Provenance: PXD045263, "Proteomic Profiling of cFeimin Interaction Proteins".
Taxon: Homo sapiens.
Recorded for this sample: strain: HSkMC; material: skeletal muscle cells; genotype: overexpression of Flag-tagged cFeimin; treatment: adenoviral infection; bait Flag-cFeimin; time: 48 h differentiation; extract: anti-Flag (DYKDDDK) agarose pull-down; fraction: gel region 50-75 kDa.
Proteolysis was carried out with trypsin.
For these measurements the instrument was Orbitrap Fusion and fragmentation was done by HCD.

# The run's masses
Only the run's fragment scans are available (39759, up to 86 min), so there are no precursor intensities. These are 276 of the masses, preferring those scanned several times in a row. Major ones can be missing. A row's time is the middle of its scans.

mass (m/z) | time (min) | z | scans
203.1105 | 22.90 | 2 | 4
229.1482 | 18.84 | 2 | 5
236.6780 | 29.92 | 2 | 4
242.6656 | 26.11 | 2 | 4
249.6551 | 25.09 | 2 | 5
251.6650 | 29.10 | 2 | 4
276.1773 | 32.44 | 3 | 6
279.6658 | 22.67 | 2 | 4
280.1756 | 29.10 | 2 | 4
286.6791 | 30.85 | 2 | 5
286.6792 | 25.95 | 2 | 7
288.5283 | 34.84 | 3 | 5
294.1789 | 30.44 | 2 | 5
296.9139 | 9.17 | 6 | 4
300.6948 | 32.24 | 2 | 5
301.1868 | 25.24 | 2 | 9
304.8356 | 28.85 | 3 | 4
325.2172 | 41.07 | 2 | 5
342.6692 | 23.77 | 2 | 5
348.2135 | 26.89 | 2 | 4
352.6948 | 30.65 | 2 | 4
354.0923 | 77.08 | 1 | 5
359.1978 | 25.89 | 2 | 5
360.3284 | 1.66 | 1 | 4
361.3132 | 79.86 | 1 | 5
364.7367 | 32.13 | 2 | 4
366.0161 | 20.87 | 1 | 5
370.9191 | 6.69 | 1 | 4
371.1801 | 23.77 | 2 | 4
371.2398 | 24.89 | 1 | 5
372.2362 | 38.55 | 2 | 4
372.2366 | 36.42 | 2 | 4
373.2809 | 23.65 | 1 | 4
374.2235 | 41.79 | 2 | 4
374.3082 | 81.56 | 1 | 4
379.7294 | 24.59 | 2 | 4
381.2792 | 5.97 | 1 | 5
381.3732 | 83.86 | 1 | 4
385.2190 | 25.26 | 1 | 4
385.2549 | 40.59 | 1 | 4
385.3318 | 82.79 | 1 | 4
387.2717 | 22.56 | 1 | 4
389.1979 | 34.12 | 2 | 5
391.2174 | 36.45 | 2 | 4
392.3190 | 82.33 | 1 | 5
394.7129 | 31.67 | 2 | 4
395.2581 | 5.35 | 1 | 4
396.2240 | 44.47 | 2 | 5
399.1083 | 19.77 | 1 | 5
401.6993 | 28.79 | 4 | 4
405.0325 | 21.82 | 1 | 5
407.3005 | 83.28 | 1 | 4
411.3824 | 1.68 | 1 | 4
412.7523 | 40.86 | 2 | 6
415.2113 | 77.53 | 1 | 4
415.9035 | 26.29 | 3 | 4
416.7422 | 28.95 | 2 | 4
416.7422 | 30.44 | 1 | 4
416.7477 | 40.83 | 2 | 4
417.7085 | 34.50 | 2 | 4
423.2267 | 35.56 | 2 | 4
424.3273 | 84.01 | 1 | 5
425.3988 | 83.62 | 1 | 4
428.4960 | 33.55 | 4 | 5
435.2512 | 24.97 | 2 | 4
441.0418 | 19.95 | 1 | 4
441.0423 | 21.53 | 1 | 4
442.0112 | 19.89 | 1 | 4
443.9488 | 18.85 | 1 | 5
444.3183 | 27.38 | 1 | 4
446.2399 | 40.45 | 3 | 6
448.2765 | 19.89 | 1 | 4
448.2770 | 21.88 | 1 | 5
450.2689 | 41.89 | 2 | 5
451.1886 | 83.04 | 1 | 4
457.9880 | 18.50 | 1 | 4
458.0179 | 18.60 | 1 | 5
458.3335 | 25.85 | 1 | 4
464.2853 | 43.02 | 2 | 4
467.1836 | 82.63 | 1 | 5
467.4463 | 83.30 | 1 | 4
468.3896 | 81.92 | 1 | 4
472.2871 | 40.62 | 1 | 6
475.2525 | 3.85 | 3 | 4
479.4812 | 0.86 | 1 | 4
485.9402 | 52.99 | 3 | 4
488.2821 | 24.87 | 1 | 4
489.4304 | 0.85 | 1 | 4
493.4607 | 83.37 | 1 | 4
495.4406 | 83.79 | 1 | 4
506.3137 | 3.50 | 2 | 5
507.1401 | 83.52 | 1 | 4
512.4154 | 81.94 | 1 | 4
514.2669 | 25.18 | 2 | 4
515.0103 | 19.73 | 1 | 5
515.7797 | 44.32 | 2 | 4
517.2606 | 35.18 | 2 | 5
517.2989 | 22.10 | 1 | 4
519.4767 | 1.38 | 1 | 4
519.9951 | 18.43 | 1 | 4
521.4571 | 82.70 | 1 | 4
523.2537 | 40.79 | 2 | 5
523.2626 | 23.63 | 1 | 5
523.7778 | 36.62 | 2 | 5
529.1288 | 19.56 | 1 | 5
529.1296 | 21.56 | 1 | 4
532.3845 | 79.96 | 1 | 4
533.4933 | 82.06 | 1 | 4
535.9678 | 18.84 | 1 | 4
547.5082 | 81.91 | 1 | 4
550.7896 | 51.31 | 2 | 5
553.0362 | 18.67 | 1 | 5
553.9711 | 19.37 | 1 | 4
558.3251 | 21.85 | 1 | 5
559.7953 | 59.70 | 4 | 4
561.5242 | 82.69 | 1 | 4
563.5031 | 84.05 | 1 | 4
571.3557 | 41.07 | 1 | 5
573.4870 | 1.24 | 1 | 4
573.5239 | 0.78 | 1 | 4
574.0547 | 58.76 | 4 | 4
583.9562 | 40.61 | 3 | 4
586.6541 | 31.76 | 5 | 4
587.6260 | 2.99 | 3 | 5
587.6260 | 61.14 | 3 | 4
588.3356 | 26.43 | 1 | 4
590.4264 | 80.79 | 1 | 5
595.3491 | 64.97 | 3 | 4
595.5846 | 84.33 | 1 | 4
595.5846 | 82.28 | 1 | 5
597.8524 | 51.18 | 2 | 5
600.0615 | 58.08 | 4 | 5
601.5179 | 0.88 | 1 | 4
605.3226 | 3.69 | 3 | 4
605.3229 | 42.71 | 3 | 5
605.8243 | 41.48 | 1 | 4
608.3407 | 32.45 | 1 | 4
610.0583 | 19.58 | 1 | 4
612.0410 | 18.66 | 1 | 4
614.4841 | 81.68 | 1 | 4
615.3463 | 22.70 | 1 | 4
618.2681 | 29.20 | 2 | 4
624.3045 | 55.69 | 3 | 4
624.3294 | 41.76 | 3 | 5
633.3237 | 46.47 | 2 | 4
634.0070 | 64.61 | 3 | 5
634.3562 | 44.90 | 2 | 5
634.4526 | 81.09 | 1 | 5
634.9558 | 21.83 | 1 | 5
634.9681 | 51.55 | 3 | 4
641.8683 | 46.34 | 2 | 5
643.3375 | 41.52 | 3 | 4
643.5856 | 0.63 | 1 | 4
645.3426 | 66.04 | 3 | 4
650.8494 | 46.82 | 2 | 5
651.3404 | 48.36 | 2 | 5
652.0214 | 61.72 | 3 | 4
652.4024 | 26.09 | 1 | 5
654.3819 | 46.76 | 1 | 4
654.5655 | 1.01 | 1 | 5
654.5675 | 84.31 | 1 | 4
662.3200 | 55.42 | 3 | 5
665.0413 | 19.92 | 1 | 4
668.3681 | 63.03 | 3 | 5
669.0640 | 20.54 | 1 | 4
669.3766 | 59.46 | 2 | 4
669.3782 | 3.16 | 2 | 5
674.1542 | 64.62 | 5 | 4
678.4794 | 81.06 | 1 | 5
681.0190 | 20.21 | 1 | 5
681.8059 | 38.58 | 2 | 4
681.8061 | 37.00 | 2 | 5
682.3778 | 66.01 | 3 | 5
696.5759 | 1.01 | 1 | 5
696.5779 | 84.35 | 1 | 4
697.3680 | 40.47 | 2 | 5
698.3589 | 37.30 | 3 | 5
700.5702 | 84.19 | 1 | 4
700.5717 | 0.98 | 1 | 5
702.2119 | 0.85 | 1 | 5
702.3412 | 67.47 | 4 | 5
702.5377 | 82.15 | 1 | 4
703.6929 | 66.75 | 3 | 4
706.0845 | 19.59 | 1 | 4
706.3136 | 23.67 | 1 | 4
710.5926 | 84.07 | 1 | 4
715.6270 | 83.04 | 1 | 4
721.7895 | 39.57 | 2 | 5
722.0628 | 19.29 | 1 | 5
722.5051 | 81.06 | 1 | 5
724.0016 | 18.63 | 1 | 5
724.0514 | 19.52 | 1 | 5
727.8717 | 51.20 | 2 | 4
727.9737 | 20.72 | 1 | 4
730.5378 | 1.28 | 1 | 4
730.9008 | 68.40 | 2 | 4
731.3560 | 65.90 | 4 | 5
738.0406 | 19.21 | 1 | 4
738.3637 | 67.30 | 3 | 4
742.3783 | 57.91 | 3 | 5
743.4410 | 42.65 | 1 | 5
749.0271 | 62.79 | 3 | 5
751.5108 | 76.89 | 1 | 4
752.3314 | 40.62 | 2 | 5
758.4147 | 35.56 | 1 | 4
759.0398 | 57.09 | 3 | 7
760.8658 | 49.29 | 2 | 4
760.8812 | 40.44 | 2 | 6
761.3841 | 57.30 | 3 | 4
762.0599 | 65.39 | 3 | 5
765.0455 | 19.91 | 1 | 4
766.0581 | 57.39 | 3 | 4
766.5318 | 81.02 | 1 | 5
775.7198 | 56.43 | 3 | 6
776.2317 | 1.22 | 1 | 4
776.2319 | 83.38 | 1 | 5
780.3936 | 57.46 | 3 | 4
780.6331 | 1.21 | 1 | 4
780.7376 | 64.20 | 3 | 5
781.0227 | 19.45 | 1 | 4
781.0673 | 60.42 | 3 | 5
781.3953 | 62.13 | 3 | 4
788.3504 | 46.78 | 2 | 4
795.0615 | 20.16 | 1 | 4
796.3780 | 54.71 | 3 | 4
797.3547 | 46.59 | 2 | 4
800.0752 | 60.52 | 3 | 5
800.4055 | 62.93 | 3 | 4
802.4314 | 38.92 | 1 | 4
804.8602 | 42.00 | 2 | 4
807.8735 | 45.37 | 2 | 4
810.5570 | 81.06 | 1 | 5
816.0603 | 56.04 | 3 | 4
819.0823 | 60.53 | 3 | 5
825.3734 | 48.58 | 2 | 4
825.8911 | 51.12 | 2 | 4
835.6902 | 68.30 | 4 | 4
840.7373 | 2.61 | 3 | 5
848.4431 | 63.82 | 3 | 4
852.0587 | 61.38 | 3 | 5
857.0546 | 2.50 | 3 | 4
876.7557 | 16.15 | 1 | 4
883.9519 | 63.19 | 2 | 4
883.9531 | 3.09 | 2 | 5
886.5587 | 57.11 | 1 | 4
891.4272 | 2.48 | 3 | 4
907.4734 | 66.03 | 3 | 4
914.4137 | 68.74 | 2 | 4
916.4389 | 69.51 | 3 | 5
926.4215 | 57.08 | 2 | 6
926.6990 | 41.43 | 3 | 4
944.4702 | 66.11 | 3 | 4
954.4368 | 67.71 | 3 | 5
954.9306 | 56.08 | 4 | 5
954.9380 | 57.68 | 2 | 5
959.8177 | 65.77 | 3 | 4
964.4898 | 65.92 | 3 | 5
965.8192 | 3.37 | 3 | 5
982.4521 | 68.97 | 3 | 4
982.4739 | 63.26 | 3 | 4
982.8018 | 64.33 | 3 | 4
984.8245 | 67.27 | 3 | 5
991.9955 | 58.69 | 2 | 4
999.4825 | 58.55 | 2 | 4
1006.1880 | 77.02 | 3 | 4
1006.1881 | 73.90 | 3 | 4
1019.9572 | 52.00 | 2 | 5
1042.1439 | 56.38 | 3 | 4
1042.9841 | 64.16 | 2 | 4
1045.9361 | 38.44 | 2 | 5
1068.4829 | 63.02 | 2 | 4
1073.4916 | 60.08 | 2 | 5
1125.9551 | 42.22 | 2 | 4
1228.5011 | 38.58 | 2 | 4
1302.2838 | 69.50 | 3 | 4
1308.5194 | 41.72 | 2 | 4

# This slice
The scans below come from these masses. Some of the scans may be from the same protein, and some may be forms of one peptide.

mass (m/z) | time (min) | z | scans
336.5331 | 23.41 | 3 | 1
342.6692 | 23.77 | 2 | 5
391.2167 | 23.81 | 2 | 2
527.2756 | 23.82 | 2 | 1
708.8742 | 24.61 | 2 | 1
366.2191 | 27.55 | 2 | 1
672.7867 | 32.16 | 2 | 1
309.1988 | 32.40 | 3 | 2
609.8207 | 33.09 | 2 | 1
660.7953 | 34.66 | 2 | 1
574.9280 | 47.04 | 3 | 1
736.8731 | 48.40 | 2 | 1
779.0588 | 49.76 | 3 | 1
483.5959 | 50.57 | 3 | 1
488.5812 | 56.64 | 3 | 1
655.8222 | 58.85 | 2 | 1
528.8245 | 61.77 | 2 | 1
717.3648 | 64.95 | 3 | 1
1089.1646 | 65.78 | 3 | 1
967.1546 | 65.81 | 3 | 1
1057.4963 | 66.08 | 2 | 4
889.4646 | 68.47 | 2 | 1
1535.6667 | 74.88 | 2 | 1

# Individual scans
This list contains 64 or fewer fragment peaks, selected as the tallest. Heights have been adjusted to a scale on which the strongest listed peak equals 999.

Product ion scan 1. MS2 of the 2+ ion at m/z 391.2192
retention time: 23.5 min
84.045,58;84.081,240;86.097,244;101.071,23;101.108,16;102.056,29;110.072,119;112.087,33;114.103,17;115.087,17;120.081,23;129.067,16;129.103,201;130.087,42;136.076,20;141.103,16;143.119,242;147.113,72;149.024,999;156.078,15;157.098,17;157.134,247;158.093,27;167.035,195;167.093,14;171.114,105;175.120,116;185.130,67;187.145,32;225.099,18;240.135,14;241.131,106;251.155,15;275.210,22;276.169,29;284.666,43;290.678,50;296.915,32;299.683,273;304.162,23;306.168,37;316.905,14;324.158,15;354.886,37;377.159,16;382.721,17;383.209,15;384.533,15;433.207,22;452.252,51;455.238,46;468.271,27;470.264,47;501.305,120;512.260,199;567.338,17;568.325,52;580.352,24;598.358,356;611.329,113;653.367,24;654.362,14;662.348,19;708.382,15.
Fragment annotation:
175.120	y1 +R
304.162	y2 +E
512.260	y4 +HA
611.329	y5 +V
306.168	y5²⁺
171.114	b2 +GL
158.093	y1-NH3
143.119	a2
84.045	immonium E-H2O
86.097	immonium L/I
102.056	immonium E
110.072	immonium H
112.087	immonium R-NH3
Call: GLVHAER
Estimated confidence: moderate, 75%
Protein: Tyrosine-protein phosphatase non-receptor type 21 (PTPN21, Q16825), if the peptide is right

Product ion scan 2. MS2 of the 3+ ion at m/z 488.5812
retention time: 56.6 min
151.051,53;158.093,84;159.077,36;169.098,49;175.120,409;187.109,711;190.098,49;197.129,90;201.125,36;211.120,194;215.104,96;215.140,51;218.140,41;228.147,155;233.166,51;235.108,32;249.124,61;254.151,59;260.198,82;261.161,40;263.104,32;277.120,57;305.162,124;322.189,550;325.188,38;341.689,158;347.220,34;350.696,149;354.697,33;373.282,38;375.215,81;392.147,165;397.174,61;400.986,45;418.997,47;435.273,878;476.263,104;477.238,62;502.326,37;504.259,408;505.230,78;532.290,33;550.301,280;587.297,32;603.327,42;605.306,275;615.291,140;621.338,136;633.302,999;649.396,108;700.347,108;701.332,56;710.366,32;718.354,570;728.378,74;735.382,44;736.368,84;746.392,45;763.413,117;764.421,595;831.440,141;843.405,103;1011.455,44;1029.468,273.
Fragment annotation:
175.120	y1 +R
322.189	y2 +F
435.273	y3 +L
218.140	y3²⁺
550.301	y4 +D
621.338	y5 +A
718.354	y6 +N(-nh3)
831.440	y7 +L
228.147	b2 +AR
375.215	b3 +F
504.259	b4 +E
633.302	b5 +E
746.392	b6 +L
843.405	b7 +N(-nh3)
1029.468	b9 +AD
158.093	y1-NH3
305.162	y2-NH3
532.290	y4-H2O
603.327	y5-H2O
700.347	y6-H2O
701.332	y6-NH3
211.120	b2-NH3
615.291	b5-H2O
728.378	b6-H2O
1011.455	b9-H2O
347.220	a3
476.263	a4
605.306	a5
233.166	int(LF-CO)
249.124	int(FE-CO)
261.161	int(LF)
277.120	int(FE)
397.174	int(LN(-nh3)AD)
Call: ARFEELN(-nh3)ADLFR
Estimated confidence: moderate, 75%
Protein: Heat shock cognate 71 kDa protein (HSPA8, P11142) (or a close relative), if the peptide is right

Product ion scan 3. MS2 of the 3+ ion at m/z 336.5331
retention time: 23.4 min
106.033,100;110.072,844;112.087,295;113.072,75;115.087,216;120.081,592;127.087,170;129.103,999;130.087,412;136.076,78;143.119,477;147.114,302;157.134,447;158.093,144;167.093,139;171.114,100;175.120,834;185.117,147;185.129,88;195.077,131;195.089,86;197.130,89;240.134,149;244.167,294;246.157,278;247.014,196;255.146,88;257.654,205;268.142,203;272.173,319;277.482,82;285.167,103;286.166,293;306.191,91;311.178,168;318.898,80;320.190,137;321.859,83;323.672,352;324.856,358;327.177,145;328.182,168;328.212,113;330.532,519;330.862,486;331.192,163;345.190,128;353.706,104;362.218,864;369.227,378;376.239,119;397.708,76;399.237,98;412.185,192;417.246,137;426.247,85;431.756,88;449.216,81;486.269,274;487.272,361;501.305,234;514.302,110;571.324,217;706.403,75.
Fragment annotation:
175.120	y1 +R
272.173	y2 +P
369.227	y3 +P
185.117	y3²⁺
362.218	y6²⁺ +PTR
285.167	b2 +QR
320.190	b5²⁺ +PTR
417.246	b7²⁺ +PP
158.093	y1-NH3
255.146	y2-NH3
706.403	y6-NH3
353.706	y6-NH3²⁺
431.756	y7-NH3²⁺
268.142	b2-NH3
330.532	precursor-H2O³⁺
330.862	precursor-NH3³⁺
112.087	immonium R-NH3
Call: QRPTRPPR
Estimated confidence: strong, 90%
Protein: Protein PRRC2C (PRRC2C, Q9Y520)

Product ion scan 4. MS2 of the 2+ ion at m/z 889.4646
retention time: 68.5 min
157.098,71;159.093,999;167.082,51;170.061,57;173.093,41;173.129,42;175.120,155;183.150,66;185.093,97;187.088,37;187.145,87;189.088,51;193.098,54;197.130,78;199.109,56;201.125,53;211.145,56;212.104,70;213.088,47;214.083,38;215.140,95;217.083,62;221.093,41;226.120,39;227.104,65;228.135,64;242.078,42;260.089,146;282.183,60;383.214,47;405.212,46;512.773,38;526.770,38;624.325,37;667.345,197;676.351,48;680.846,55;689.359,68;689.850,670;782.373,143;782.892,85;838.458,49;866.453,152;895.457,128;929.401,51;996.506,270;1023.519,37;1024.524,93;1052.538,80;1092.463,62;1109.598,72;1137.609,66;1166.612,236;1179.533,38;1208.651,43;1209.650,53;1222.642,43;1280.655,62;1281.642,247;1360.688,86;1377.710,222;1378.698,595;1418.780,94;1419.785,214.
Fragment annotation:
175.120	y1 +R
405.212	y3 +TE
667.345	y5 +YV
782.373	y6 +D
895.457	y7 +L
996.506	y8 +T
1109.598	y9 +L
1166.612	y10 +G
1280.655	y11 +N
1377.710	y12 +P
689.359	y12²⁺
215.140	b2 +IT
1360.688	y12-NH3
680.846	y12-NH3²⁺
197.130	b2-H2O
383.214	b3-H2O
866.453	b8-NH3
187.145	a2
173.129	int(VT-CO)
201.125	int(VT)
212.104	int(PN)
159.093	immonium W
Call: ITWPNGLTLDYVTER
Estimated confidence: very strong, 99%
Protein: Prolow-density lipoprotein receptor-related protein 1 (LRP1, Q07954)

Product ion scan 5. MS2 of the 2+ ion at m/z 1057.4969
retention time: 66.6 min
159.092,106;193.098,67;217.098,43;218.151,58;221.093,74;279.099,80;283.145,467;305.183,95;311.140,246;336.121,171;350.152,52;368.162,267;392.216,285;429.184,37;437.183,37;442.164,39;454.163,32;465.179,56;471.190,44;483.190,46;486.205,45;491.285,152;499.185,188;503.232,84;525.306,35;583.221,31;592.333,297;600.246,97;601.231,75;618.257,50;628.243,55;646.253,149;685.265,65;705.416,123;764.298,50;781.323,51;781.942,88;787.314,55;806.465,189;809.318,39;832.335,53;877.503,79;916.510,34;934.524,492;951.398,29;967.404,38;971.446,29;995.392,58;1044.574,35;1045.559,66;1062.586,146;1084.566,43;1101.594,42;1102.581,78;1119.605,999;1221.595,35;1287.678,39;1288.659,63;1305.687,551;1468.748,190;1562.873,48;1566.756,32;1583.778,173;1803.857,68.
Fragment annotation: no assignments
Call: unidentified

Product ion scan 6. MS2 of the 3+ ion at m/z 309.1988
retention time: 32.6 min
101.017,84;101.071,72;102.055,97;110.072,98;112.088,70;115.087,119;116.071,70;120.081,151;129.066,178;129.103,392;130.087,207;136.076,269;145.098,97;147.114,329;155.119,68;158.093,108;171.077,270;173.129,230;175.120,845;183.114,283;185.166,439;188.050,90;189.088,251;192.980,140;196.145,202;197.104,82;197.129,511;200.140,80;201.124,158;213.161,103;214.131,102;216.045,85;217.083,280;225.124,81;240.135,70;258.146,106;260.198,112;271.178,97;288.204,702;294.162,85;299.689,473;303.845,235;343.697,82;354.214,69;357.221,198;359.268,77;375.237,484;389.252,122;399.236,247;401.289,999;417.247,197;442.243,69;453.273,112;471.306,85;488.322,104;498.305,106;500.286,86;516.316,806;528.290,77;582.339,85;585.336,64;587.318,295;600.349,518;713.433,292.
Fragment annotation: no assignments
Call: no peptide assigned

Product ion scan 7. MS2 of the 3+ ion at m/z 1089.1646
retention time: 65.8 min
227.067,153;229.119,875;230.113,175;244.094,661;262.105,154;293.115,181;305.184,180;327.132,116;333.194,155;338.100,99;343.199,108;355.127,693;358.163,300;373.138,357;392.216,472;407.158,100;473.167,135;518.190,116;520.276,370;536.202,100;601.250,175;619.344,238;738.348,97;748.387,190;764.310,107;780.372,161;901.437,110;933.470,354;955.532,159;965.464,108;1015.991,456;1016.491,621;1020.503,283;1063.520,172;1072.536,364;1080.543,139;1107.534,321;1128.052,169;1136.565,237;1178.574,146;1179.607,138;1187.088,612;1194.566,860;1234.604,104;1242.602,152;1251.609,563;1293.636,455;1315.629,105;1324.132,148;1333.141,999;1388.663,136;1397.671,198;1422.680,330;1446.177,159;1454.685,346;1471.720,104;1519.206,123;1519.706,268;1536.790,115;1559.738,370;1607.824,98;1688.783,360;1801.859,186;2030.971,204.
Fragment annotation:
305.184	y3 +SAK
392.216	y4 +S
520.276	y5 +Q
619.344	y6 +V
748.387	y7 +E
933.470	y9 +GQ
1020.503	y10 +S
1107.534	y11 +S
1194.566	y12 +S
1293.636	y13 +V
1422.680	y14 +E
1559.738	y15 +H
780.372	y15²⁺
1688.783	y16 +E
1801.859	y17 +I
901.437	y17²⁺
965.464	y18²⁺ +Q
2030.971	y19 +T
1015.991	y19²⁺
1072.536	y20²⁺ +I
1136.565	y21²⁺ +Q
1187.088	y22²⁺ +T
1251.609	y23²⁺ +E
1333.141	y24²⁺ +Y
1454.685	y26²⁺ +N(deam)Q
1519.206	y27²⁺ +E
229.119	b2 +DI
358.163	b3 +E
601.250	b5 +N(deam)Q
764.310	b6 +Y
1063.520	y20-H2O²⁺
1128.052	y21-NH3²⁺
1178.574	y22-NH3²⁺
1242.602	y23-H2O²⁺
1324.132	y24-H2O²⁺
1388.663	y25-NH3²⁺
1446.177	y26-NH3²⁺
230.113	int(TQ)
244.094	int(N(deam)Q)
262.105	int(SSS)
293.115	int(YE)
343.199	int(TQI)
355.127	int(EN(deam)Q-H2O)
373.138	int(EN(deam)Q)
407.158	int(N(deam)QY)
536.202	int(EN(deam)QY)
1016.491	y19²⁺ iso1
1519.706	y27²⁺ iso1
Call: DIEN(deam)QYETQITQIEHEVSSSGQEVQSSAK
Estimated confidence: moderate, 65%
Lower-ranked matches: DIENQ(deam)YETQITQIEHEVSSSGQEVQSSAK (very weak, 30%)
Too few site-determining ions to place the modification firmly.
Protein: Keratin, type I cytoskeletal 9 (KRT9, P35527) (or a close relative), a common contaminant

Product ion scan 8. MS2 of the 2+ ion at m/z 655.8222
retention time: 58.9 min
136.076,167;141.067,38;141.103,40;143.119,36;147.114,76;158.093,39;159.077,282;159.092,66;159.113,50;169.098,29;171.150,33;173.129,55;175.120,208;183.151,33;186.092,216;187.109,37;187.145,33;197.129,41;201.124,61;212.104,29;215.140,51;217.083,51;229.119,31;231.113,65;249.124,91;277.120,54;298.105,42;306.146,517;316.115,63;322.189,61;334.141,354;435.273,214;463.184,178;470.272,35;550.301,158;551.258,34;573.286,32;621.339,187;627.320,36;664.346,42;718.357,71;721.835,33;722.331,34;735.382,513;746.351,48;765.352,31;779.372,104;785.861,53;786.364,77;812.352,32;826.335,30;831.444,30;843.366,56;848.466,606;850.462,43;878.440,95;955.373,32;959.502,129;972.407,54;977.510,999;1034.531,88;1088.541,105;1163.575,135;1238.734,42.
Fragment annotation:
175.120	y1 +R
322.189	y2 +F
435.273	y3 +L
550.301	y4 +D
621.339	y5 +A
735.382	y6 +N
848.466	y7 +L
977.510	y8 +E
1163.575	y9 +E(cam)
334.141	b2 +FE(cam)
463.184	b3 +E
158.093	y1-NH3
718.357	y6-NH3
831.444	y7-NH3
959.502	y8-H2O
573.286	y9-H2O²⁺
306.146	a2
201.124	int(DL-CO)
229.119	int(DL)
298.105	int(E(cam)E-H2O)
316.115	int(E(cam)E)
Call: FE(cam)ELNADLFR
Estimated confidence: weak, 40%
Lower-ranked matches: (cam)-FEELNADLFR (very weak, 35%)
Too few site-determining ions to place the modification firmly.
Protein: Heat shock cognate 71 kDa protein (HSPA8, P11142) (or a close relative), if the peptide is right

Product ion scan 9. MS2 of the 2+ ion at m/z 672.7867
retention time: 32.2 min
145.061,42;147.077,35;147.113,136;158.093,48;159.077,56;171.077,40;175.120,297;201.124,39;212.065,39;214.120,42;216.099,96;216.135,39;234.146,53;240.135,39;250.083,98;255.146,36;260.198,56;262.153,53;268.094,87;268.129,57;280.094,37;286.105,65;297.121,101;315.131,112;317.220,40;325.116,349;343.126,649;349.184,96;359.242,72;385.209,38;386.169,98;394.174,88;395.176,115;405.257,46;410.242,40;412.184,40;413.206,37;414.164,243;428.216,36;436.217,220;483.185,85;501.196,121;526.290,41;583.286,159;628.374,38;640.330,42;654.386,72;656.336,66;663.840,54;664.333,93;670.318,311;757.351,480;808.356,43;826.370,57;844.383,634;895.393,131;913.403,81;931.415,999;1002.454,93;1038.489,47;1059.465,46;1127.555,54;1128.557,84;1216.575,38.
Fragment annotation:
175.120	y1 +R
262.153	y2 +S
349.184	y3 +S
436.217	y4 +S
583.286	y5 +F
670.318	y6 +S
757.351	y7 +S
844.383	y8 +S
931.415	y9 +S
1002.454	y10 +A
1059.465	y11 +G
286.105	b3 +(pyro)-QSS
343.126	b4 +G
414.164	b5 +A
501.196	b6 +S
158.093	y1-NH3
826.370	y8-H2O
913.403	y9-H2O
268.094	b3-H2O
325.116	b4-H2O
483.185	b6-H2O
171.077	a2
315.131	a4
386.169	a5
145.061	int(SG)
159.077	int(AS)
216.099	int(SGA)
Call: (pyro)-QSSGASSSSFSSSR
Estimated confidence: very strong, 99%
Protein: ATP-dependent RNA helicase DDX3X (DDX3X, O00571)

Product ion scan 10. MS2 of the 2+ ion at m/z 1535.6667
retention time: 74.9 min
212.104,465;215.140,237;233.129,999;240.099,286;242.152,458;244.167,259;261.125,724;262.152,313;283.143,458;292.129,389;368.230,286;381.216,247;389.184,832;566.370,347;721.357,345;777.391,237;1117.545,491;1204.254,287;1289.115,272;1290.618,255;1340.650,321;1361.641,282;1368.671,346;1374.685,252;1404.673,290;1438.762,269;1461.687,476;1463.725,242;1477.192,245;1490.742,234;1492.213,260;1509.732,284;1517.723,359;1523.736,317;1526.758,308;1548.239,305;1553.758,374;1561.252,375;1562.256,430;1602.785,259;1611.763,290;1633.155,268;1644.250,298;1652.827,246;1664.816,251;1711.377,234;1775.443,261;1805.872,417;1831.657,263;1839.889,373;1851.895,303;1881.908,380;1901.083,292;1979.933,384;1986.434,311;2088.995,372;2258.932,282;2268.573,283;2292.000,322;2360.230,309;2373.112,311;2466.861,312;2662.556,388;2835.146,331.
Fragment annotation: no assignments
Call: unidentified

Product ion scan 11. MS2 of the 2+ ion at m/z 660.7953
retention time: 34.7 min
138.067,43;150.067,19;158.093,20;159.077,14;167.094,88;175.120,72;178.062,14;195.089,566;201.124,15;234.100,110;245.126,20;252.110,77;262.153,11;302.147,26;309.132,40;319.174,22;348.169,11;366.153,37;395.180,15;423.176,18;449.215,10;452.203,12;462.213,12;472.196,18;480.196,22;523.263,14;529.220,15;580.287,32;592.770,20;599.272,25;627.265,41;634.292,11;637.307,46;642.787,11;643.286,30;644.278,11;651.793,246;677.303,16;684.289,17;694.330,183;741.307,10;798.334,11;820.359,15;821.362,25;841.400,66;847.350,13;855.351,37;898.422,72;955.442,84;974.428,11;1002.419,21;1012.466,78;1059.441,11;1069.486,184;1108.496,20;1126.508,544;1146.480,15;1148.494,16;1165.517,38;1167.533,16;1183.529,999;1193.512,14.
Fragment annotation:
175.120	y1 +R
262.153	y2 +S
319.174	y3 +G
523.263	y5 +GF
580.287	y6 +G
637.307	y7 +G
694.330	y8 +G
841.400	y9 +F
898.422	y10 +G
955.442	y11 +G
1012.466	y12 +G
1069.486	y13 +G
1126.508	y14 +G
1183.529	y15 +G
195.089	b2 +HG
252.110	b3 +G
309.132	b4 +G
366.153	b5 +G
423.176	b6 +G
480.196	b7 +G
627.265	b8 +F
684.289	b9 +G
741.307	b10 +G
798.334	b11 +G
855.351	b12 +G
1002.419	b13 +F
1059.441	b14 +G
1146.480	b15 +S
158.093	y1-NH3
245.126	y2-NH3
302.147	y3-NH3
449.215	y4-NH3
677.303	y8-NH3
1108.496	y14-H2O
1165.517	y15-H2O
234.100	b3-H2O
167.094	a2
395.180	a6
452.203	a7
599.272	a8
974.428	a13
651.793	precursor-H2O²⁺
Call: HGGGGGGFGGGGFGSR
Estimated confidence: very strong, 99%
Protein: Keratin, type II cytoskeletal 2 epidermal (KRT2, P35908) (or a close relative), a common contaminant

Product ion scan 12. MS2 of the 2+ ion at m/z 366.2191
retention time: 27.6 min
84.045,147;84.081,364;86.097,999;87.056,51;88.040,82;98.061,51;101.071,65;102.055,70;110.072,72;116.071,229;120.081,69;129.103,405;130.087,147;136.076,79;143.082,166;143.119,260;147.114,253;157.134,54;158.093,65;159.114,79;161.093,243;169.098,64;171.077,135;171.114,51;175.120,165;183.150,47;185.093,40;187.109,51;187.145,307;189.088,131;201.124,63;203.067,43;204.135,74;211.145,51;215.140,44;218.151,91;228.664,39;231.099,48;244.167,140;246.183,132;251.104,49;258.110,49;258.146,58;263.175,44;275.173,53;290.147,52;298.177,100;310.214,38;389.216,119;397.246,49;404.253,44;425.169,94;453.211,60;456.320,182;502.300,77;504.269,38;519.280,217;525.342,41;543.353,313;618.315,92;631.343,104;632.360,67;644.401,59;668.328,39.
Fragment annotation:
147.114	y1 +K
246.183	y2 +V
644.401	y6
203.067	b2 +SD
129.103	y1-H2O
130.087	y1-NH3
84.081	immonium K-NH3
86.097	immonium L/I
88.040	immonium D
Call: SDVAIVK
Estimated confidence: weak, 60%
Lower-ranked matches: SLDVAVK (very weak, 35%)
More than one sequence is compatible with the scan.
Protein: RAC-alpha serine/threonine-protein kinase (AKT1, P31749), if the peptide is right

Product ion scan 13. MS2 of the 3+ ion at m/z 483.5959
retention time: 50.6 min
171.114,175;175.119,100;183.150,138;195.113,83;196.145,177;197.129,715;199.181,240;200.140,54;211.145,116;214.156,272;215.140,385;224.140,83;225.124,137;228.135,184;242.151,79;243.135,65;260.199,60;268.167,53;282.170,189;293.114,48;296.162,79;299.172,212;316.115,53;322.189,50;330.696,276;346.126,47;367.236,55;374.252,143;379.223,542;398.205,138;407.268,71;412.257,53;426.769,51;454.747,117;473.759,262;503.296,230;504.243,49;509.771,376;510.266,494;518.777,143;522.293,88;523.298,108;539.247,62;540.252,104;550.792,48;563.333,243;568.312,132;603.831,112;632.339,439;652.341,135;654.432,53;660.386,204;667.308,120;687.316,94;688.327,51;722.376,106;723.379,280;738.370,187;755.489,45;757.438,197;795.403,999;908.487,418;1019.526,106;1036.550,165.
Fragment annotation:
374.252	y3 +ARK
503.296	y4 +E
632.339	y5 +E
795.403	y6 +Y
398.205	y6²⁺
908.487	y7 +I
454.747	y7²⁺
1036.550	y8 +Q
518.777	y8²⁺
568.312	y9²⁺ +V
603.831	y10²⁺ +A
243.135	b2 +EL
1019.526	y8-NH3
509.771	y8-H2O²⁺
510.266	y8-NH3²⁺
225.124	b2-H2O
296.162	b3-H2O
215.140	a2
171.114	int(AV)
200.140	int(VQ-CO)
214.156	int(QI-CO)
228.135	int(VQ)
242.151	int(QI)
293.114	int(YE)
299.172	int(AVQ)
412.257	int(LAVQ)
Call: ELAVQIYEEARK
Estimated confidence: very strong, 99%
Protein: ATP-dependent RNA helicase DDX3X (DDX3X, O00571) (or a close relative)

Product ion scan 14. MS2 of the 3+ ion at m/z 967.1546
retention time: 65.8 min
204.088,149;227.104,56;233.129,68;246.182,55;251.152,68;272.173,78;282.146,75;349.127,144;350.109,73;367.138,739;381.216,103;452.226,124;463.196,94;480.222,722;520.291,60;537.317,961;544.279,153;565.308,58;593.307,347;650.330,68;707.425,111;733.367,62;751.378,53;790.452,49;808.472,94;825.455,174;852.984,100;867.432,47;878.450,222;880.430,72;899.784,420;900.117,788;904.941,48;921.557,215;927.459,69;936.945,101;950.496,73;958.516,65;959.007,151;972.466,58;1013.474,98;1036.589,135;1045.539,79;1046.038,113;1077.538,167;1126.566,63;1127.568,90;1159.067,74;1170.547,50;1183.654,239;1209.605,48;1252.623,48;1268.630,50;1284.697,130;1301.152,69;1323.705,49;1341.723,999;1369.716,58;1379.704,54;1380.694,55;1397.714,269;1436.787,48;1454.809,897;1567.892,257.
Fragment annotation: no assignments
Call: no confident match

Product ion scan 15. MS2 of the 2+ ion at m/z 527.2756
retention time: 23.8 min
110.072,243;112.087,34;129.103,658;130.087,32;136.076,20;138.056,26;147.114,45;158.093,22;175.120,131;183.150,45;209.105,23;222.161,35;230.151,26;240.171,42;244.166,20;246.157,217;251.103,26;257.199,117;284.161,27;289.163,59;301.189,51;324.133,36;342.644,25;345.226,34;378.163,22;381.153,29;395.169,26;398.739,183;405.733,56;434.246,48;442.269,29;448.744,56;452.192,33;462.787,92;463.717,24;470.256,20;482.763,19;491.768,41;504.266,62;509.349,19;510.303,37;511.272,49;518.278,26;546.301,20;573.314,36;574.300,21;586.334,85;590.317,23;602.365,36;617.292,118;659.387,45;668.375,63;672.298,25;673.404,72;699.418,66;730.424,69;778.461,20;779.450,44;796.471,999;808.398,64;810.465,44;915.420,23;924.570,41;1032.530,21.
Fragment annotation:
175.120	y1 +R
246.157	y2 +A
602.365	y5 +LKD
673.404	y6 +A
810.465	y7 +H
405.733	y7²⁺
470.256	y8²⁺ +E
381.153	b3 +(cam)-GEH
452.192	b4 +A
808.398	b7 +LKD
158.093	y1-NH3
518.278	precursor-H2O²⁺
110.072	immonium H
112.087	immonium R-NH3
Call: (cam)-GEHALKDAR
Estimated confidence: weak, 50%
Lower-ranked matches: GEHALK(cam)DAR (very weak, 15%); GEHALKD(cam)AR (very weak, 10%); GE(cam)HALKDAR (very weak, 10%)
Too few site-determining ions to place the modification firmly.
Protein: Keratin, type II cytoskeletal 2 epidermal (KRT2, P35908) (or a close relative), a common contaminant

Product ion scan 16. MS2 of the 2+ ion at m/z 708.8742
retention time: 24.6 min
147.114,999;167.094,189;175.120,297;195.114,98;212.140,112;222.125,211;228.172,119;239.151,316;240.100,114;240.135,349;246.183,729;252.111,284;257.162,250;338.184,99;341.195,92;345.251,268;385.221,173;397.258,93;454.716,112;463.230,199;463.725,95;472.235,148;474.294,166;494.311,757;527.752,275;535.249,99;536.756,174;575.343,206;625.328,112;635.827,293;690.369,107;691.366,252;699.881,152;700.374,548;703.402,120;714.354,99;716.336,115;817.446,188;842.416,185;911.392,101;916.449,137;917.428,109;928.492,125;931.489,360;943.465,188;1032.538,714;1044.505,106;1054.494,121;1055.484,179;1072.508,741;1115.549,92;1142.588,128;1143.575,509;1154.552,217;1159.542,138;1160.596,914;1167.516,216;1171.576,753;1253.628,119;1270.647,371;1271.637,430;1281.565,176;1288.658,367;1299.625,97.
Fragment annotation:
147.114	y1 +K
246.183	y2 +V
345.251	y3 +V
474.294	y4 +E
575.343	y5 +T
703.402	y6 +Q
817.446	y7 +N
931.489	y8 +N
1032.538	y9 +T
1160.596	y10 +Q
1288.658	y11 +Q
257.162	b2 +KQ
385.221	b3 +Q
714.354	b6 +TNN
842.416	b7 +Q
943.465	b8 +T
472.235	b8²⁺
1072.508	b9 +E
536.756	b9²⁺
1171.576	b10 +V
1270.647	b11 +V
635.827	b11²⁺
228.172	y2-H2O
1142.588	y10-H2O
1143.575	y10-NH3
1271.637	y11-NH3
239.151	b2-H2O
240.135	b2-NH3
463.230	b8-H2O²⁺
463.725	b8-NH3²⁺
1054.494	b9-H2O
1055.484	b9-NH3
527.752	b9-H2O²⁺
1154.552	b10-NH3
1253.628	b11-NH3
1044.505	a9
699.881	precursor-H2O²⁺
Call: KQQTNNQTEVVK
Estimated confidence: very strong, 99%
Protein: DBIRD complex subunit ZNF326 (ZNF326, Q5BKZ1)

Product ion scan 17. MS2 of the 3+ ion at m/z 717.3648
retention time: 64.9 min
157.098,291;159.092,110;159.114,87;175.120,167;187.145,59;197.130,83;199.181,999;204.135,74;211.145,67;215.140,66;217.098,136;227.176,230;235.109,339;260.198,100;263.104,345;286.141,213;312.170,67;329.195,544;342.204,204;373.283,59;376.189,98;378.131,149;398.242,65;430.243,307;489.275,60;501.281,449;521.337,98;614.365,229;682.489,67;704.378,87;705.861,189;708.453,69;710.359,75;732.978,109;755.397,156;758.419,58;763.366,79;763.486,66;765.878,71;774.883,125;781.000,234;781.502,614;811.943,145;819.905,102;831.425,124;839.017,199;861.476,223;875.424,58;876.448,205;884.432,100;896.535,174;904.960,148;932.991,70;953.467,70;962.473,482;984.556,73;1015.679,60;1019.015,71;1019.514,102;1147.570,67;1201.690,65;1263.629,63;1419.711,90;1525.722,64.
Fragment annotation: no assignments
Call: no reliable match

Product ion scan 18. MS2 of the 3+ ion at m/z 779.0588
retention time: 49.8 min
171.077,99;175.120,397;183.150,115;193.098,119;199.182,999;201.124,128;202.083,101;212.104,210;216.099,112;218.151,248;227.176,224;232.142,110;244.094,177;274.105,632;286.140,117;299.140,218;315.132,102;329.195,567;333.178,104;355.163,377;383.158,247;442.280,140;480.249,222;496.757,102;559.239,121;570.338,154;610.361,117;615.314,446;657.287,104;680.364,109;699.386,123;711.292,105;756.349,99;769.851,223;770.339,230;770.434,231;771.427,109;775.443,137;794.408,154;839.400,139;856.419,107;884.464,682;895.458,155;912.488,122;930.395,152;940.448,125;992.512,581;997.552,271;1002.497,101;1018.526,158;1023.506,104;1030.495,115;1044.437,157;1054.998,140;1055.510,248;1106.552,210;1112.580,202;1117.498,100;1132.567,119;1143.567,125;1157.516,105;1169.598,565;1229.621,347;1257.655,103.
Fragment annotation:
218.151	y2 +AK
333.178	y3 +D
480.249	y4 +F
680.364	y6 +TV
794.408	y7 +N
895.458	y8 +T
992.512	y9 +P
496.757	y9²⁺
1106.552	y10 +N
1054.998	y20²⁺
227.176	b2 +LI
912.488	b9
1229.621	b12 +VAM(ox)
615.314	b12²⁺
201.124	y2-NH3
199.182	a2
244.094	int(GDA)
286.140	int(IGD)
315.132	int(GDAA)
Call: LIGDAAKN(deam)QVAM(ox)NPTNTVFDAK
Estimated confidence: moderate, 70%
Lower-ranked matches: LIGDAAKNQ(deam)VAM(ox)NPTNTVFDAK (very weak, 15%)
Too few site-determining ions to place the modification firmly.
Protein: Heat shock cognate 71 kDa protein (HSPA8, P11142)

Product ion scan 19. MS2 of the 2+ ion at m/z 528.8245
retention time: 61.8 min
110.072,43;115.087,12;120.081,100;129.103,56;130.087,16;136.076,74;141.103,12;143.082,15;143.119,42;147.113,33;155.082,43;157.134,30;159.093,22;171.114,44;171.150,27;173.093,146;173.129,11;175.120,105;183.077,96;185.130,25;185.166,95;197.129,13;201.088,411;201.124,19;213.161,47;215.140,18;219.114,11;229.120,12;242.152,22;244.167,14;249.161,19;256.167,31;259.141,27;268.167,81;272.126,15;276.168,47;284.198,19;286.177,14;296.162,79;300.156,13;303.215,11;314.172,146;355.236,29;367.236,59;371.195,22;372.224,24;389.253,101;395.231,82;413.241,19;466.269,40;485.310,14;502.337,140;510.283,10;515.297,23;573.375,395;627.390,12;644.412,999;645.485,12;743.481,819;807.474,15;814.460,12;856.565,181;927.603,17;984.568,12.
Fragment annotation:
175.120	y1 +R
276.168	y2 +T
389.253	y3 +L
502.337	y4 +L
573.375	y5 +A
644.412	y6 +A
743.481	y7 +V
856.565	y8 +I
927.603	y9 +A
201.088	b2 +EA
314.172	b3 +I
413.241	b4 +V
259.141	y2-NH3
372.224	y3-NH3
485.310	y4-NH3
627.390	y6-NH3
183.077	b2-H2O
296.162	b3-H2O
395.231	b4-H2O
466.269	b5-H2O
173.093	a2
286.177	a3
115.087	int(AA-CO)
143.082	int(AA)
143.119	int(VA-CO)
157.134	int(AI-CO)
171.114	int(VA)
185.130	int(AI)
185.166	int(IV-CO)
197.129	int(LT-H2O)
213.161	int(IV)
215.140	int(LT)
242.152	int(VAA)
256.167	int(AAL)
284.198	int(AIV)
355.236	int(AIVA)
Call: EAIVAALLTR
Estimated confidence: very strong, 99%
Protein: Probable ATP-dependent RNA helicase DDX27 (DDX27, Q96GQ7)

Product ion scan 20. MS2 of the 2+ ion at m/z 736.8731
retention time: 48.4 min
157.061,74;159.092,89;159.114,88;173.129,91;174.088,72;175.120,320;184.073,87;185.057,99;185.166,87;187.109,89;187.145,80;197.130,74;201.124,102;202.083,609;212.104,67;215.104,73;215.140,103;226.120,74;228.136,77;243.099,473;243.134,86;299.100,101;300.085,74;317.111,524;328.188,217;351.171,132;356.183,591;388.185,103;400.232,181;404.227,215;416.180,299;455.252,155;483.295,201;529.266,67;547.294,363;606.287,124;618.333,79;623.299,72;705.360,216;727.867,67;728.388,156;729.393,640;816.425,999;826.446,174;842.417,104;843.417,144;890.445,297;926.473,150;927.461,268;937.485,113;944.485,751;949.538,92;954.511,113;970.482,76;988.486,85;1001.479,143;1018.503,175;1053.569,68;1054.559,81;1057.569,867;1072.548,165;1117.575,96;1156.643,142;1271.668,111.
Fragment annotation:
175.120	y1 +R
404.227	y4 +SAA
729.393	y7 +PLD
816.425	y8 +S
944.485	y9 +Q
1057.569	y10 +L
1156.643	y11 +V
1271.668	y12 +D
202.083	b2 +NS
317.111	b3 +D
416.180	b4 +V
529.266	b5 +L
926.473	y9-H2O
927.461	y9-NH3
184.073	b2-H2O
185.057	b2-NH3
299.100	b3-H2O
300.085	b3-NH3
174.088	a2
388.185	a4
727.867	precursor-H2O²⁺
187.109	int(DV-CO)
215.104	int(DV)
328.188	int(DVL)
Call: NSDVLQSPLDSAAR
Estimated confidence: very strong, 99%
Protein: Procollagen galactosyltransferase 1 (COLGALT1, Q8NBJ5)

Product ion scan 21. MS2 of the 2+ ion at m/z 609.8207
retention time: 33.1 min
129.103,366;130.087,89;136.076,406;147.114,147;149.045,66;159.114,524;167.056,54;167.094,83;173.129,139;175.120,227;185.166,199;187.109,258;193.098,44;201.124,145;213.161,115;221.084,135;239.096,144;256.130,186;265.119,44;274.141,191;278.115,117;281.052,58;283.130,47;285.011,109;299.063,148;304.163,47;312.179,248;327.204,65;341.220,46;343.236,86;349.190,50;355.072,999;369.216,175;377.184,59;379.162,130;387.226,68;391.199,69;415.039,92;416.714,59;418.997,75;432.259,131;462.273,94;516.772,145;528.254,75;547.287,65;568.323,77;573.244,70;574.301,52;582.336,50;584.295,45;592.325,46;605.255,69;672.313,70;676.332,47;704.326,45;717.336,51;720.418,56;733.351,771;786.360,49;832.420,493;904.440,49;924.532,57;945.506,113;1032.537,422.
Fragment annotation:
147.114	y1 +K
432.259	y3 +ER
547.287	y4 +D
676.332	y5 +E
733.351	y6 +G
832.420	y7 +V
416.714	y7²⁺
945.506	y8 +L
1032.537	y9 +S
516.772	y9²⁺
187.109	b2 +SV
274.141	b3 +S
387.226	b4 +L
129.103	y1-H2O
130.087	y1-NH3
256.130	b3-H2O
369.216	b4-H2O
528.254	b10-NH3²⁺
159.114	a2
173.129	int(SL-CO)
185.166	int(LV-CO)
201.124	int(SL)
213.161	int(LV)
Call: SVSLVGEDERK
Estimated confidence: very strong, 99%
Protein: Probable ATP-dependent RNA helicase DDX27 (DDX27, Q96GQ7)

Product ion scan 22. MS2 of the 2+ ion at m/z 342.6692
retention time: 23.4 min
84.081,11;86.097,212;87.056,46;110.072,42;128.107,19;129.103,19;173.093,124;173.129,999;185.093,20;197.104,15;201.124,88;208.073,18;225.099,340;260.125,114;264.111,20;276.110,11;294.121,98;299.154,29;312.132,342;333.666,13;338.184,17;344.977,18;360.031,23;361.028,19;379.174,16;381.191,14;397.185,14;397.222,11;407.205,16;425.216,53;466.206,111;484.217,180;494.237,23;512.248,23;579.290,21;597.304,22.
Fragment annotation:
173.093	y2 +PG
260.125	y3 +S
397.185	y4 +H
484.217	y5 +S
597.304	y6 +L
299.154	y6²⁺
201.124	b2 +SL
425.216	b4 +SH
512.248	b5 +S
379.174	y4-H2O
466.206	y5-H2O
579.290	y6-H2O
407.205	b4-H2O
494.237	b5-H2O
173.129	a2
397.222	a4
333.666	precursor-H2O²⁺
185.093	int(SP)
197.104	int(SH-CO)
225.099	int(SH)
294.121	int(SHS-H2O)
312.132	int(SHS)
338.184	int(LSH)
86.097	immonium L/I
110.072	immonium H
Call: SLSHSPG
Estimated confidence: very strong, 99%

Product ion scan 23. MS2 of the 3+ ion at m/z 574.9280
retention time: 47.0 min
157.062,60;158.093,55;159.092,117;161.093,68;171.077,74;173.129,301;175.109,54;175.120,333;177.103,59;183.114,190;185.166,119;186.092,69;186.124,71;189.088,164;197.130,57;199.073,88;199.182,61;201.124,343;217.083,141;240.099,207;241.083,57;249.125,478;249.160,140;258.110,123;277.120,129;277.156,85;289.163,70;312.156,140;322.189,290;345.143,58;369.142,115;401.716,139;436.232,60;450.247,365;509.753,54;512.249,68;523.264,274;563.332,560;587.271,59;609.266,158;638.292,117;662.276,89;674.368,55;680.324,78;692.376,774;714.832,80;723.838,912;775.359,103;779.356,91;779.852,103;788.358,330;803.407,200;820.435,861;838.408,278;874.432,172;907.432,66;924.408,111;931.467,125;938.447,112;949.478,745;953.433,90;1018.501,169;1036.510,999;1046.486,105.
Fragment annotation:
175.120	y1 +R
289.163	y3 +GG
436.232	y4 +F
523.264	y5 +S
638.292	y6 +D
838.408	y8 +SL
953.433	y9 +N(deam)
680.324	y12²⁺ +SYR
723.838	y13²⁺ +S
788.358	y14²⁺ +E
277.120	b2 +FE
158.093	y1-NH3
714.832	y13-H2O²⁺
779.356	y14-H2O²⁺
779.852	y14-NH3²⁺
249.125	a2
Call: FESSYRN(deam)SLDSFGGR
Estimated confidence: very strong, 98%
Protein: DBIRD complex subunit ZNF326 (ZNF326, Q5BKZ1)

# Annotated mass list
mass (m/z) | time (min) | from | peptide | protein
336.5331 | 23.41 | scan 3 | QRPTRPPR | PRRC2C
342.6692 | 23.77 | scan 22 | SLSHSPG | -
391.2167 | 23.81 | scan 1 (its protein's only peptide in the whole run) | GLVHAER (uncertain) | PTPN21, if the peptide is right (rests on one peptide)
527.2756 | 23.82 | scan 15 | (cam)-GEHALKDAR (site uncertain) | KRT2 (or a close relative), a contaminant
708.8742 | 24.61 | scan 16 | KQQTNNQTEVVK | ZNF326
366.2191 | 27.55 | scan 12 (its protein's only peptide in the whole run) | SDVAIVK (uncertain) | AKT1, if the peptide is right (rests on one peptide)
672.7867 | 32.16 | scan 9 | (pyro)-QSSGASSSSFSSSR | DDX3X
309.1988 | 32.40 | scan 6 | no label | -
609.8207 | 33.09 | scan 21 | SVSLVGEDERK | DDX27
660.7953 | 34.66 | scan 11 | HGGGGGGFGGGGFGSR | KRT2 (or a close relative), a contaminant
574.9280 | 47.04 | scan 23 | FESSYRN(deam)SLDSFGGR | ZNF326
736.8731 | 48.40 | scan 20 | NSDVLQSPLDSAAR | COLGALT1
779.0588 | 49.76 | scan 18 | LIGDAAKN(deam)QVAM(ox)NPTNTVFDAK (site uncertain) | HSPA8
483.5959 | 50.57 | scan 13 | ELAVQIYEEARK | DDX3X (or a close relative)
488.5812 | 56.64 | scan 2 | ARFEELN(-nh3)ADLFR (uncertain) | HSPA8 (or a close relative), if the peptide is right
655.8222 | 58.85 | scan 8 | FE(cam)ELNADLFR (only a guess) | HSPA8 (or a close relative), if the peptide is right
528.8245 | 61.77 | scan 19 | EAIVAALLTR | DDX27
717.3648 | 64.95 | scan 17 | no label | -
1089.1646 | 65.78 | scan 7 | DIEN(deam)QYETQITQIEHEVSSSGQEVQSSAK (site uncertain) | KRT9 (or a close relative), a contaminant
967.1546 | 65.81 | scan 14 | no label | -
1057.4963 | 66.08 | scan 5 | no label | -
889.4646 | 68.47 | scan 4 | ITWPNGLTLDYVTER | LRP1
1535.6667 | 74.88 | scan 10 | no label | -

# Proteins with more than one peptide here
- Scans 9 and 13: 2 peptides of ATP-dependent RNA helicase DDX3X (DDX3X, O00571). These scans cover residues 277-288 and 604-617 of its 662 residues. 1 of the peptides could also come from a close relative.
- Scans 11 and 15: 2 peptides of Keratin, type II cytoskeletal 2 epidermal (KRT2, P35908), a common contaminant. These scans cover residues 46-61 and 431-439 of its 639 residues.
- Scans 16 and 23: 2 peptides of DBIRD complex subunit ZNF326 (ZNF326, Q5BKZ1). These scans cover residues 111-125 and 372-383 of its 582 residues.
- Scans 19 and 21: 2 peptides of Probable ATP-dependent RNA helicase DDX27 (DDX27, Q96GQ7). These scans cover residues 420-429 and 532-542 of its 765 residues.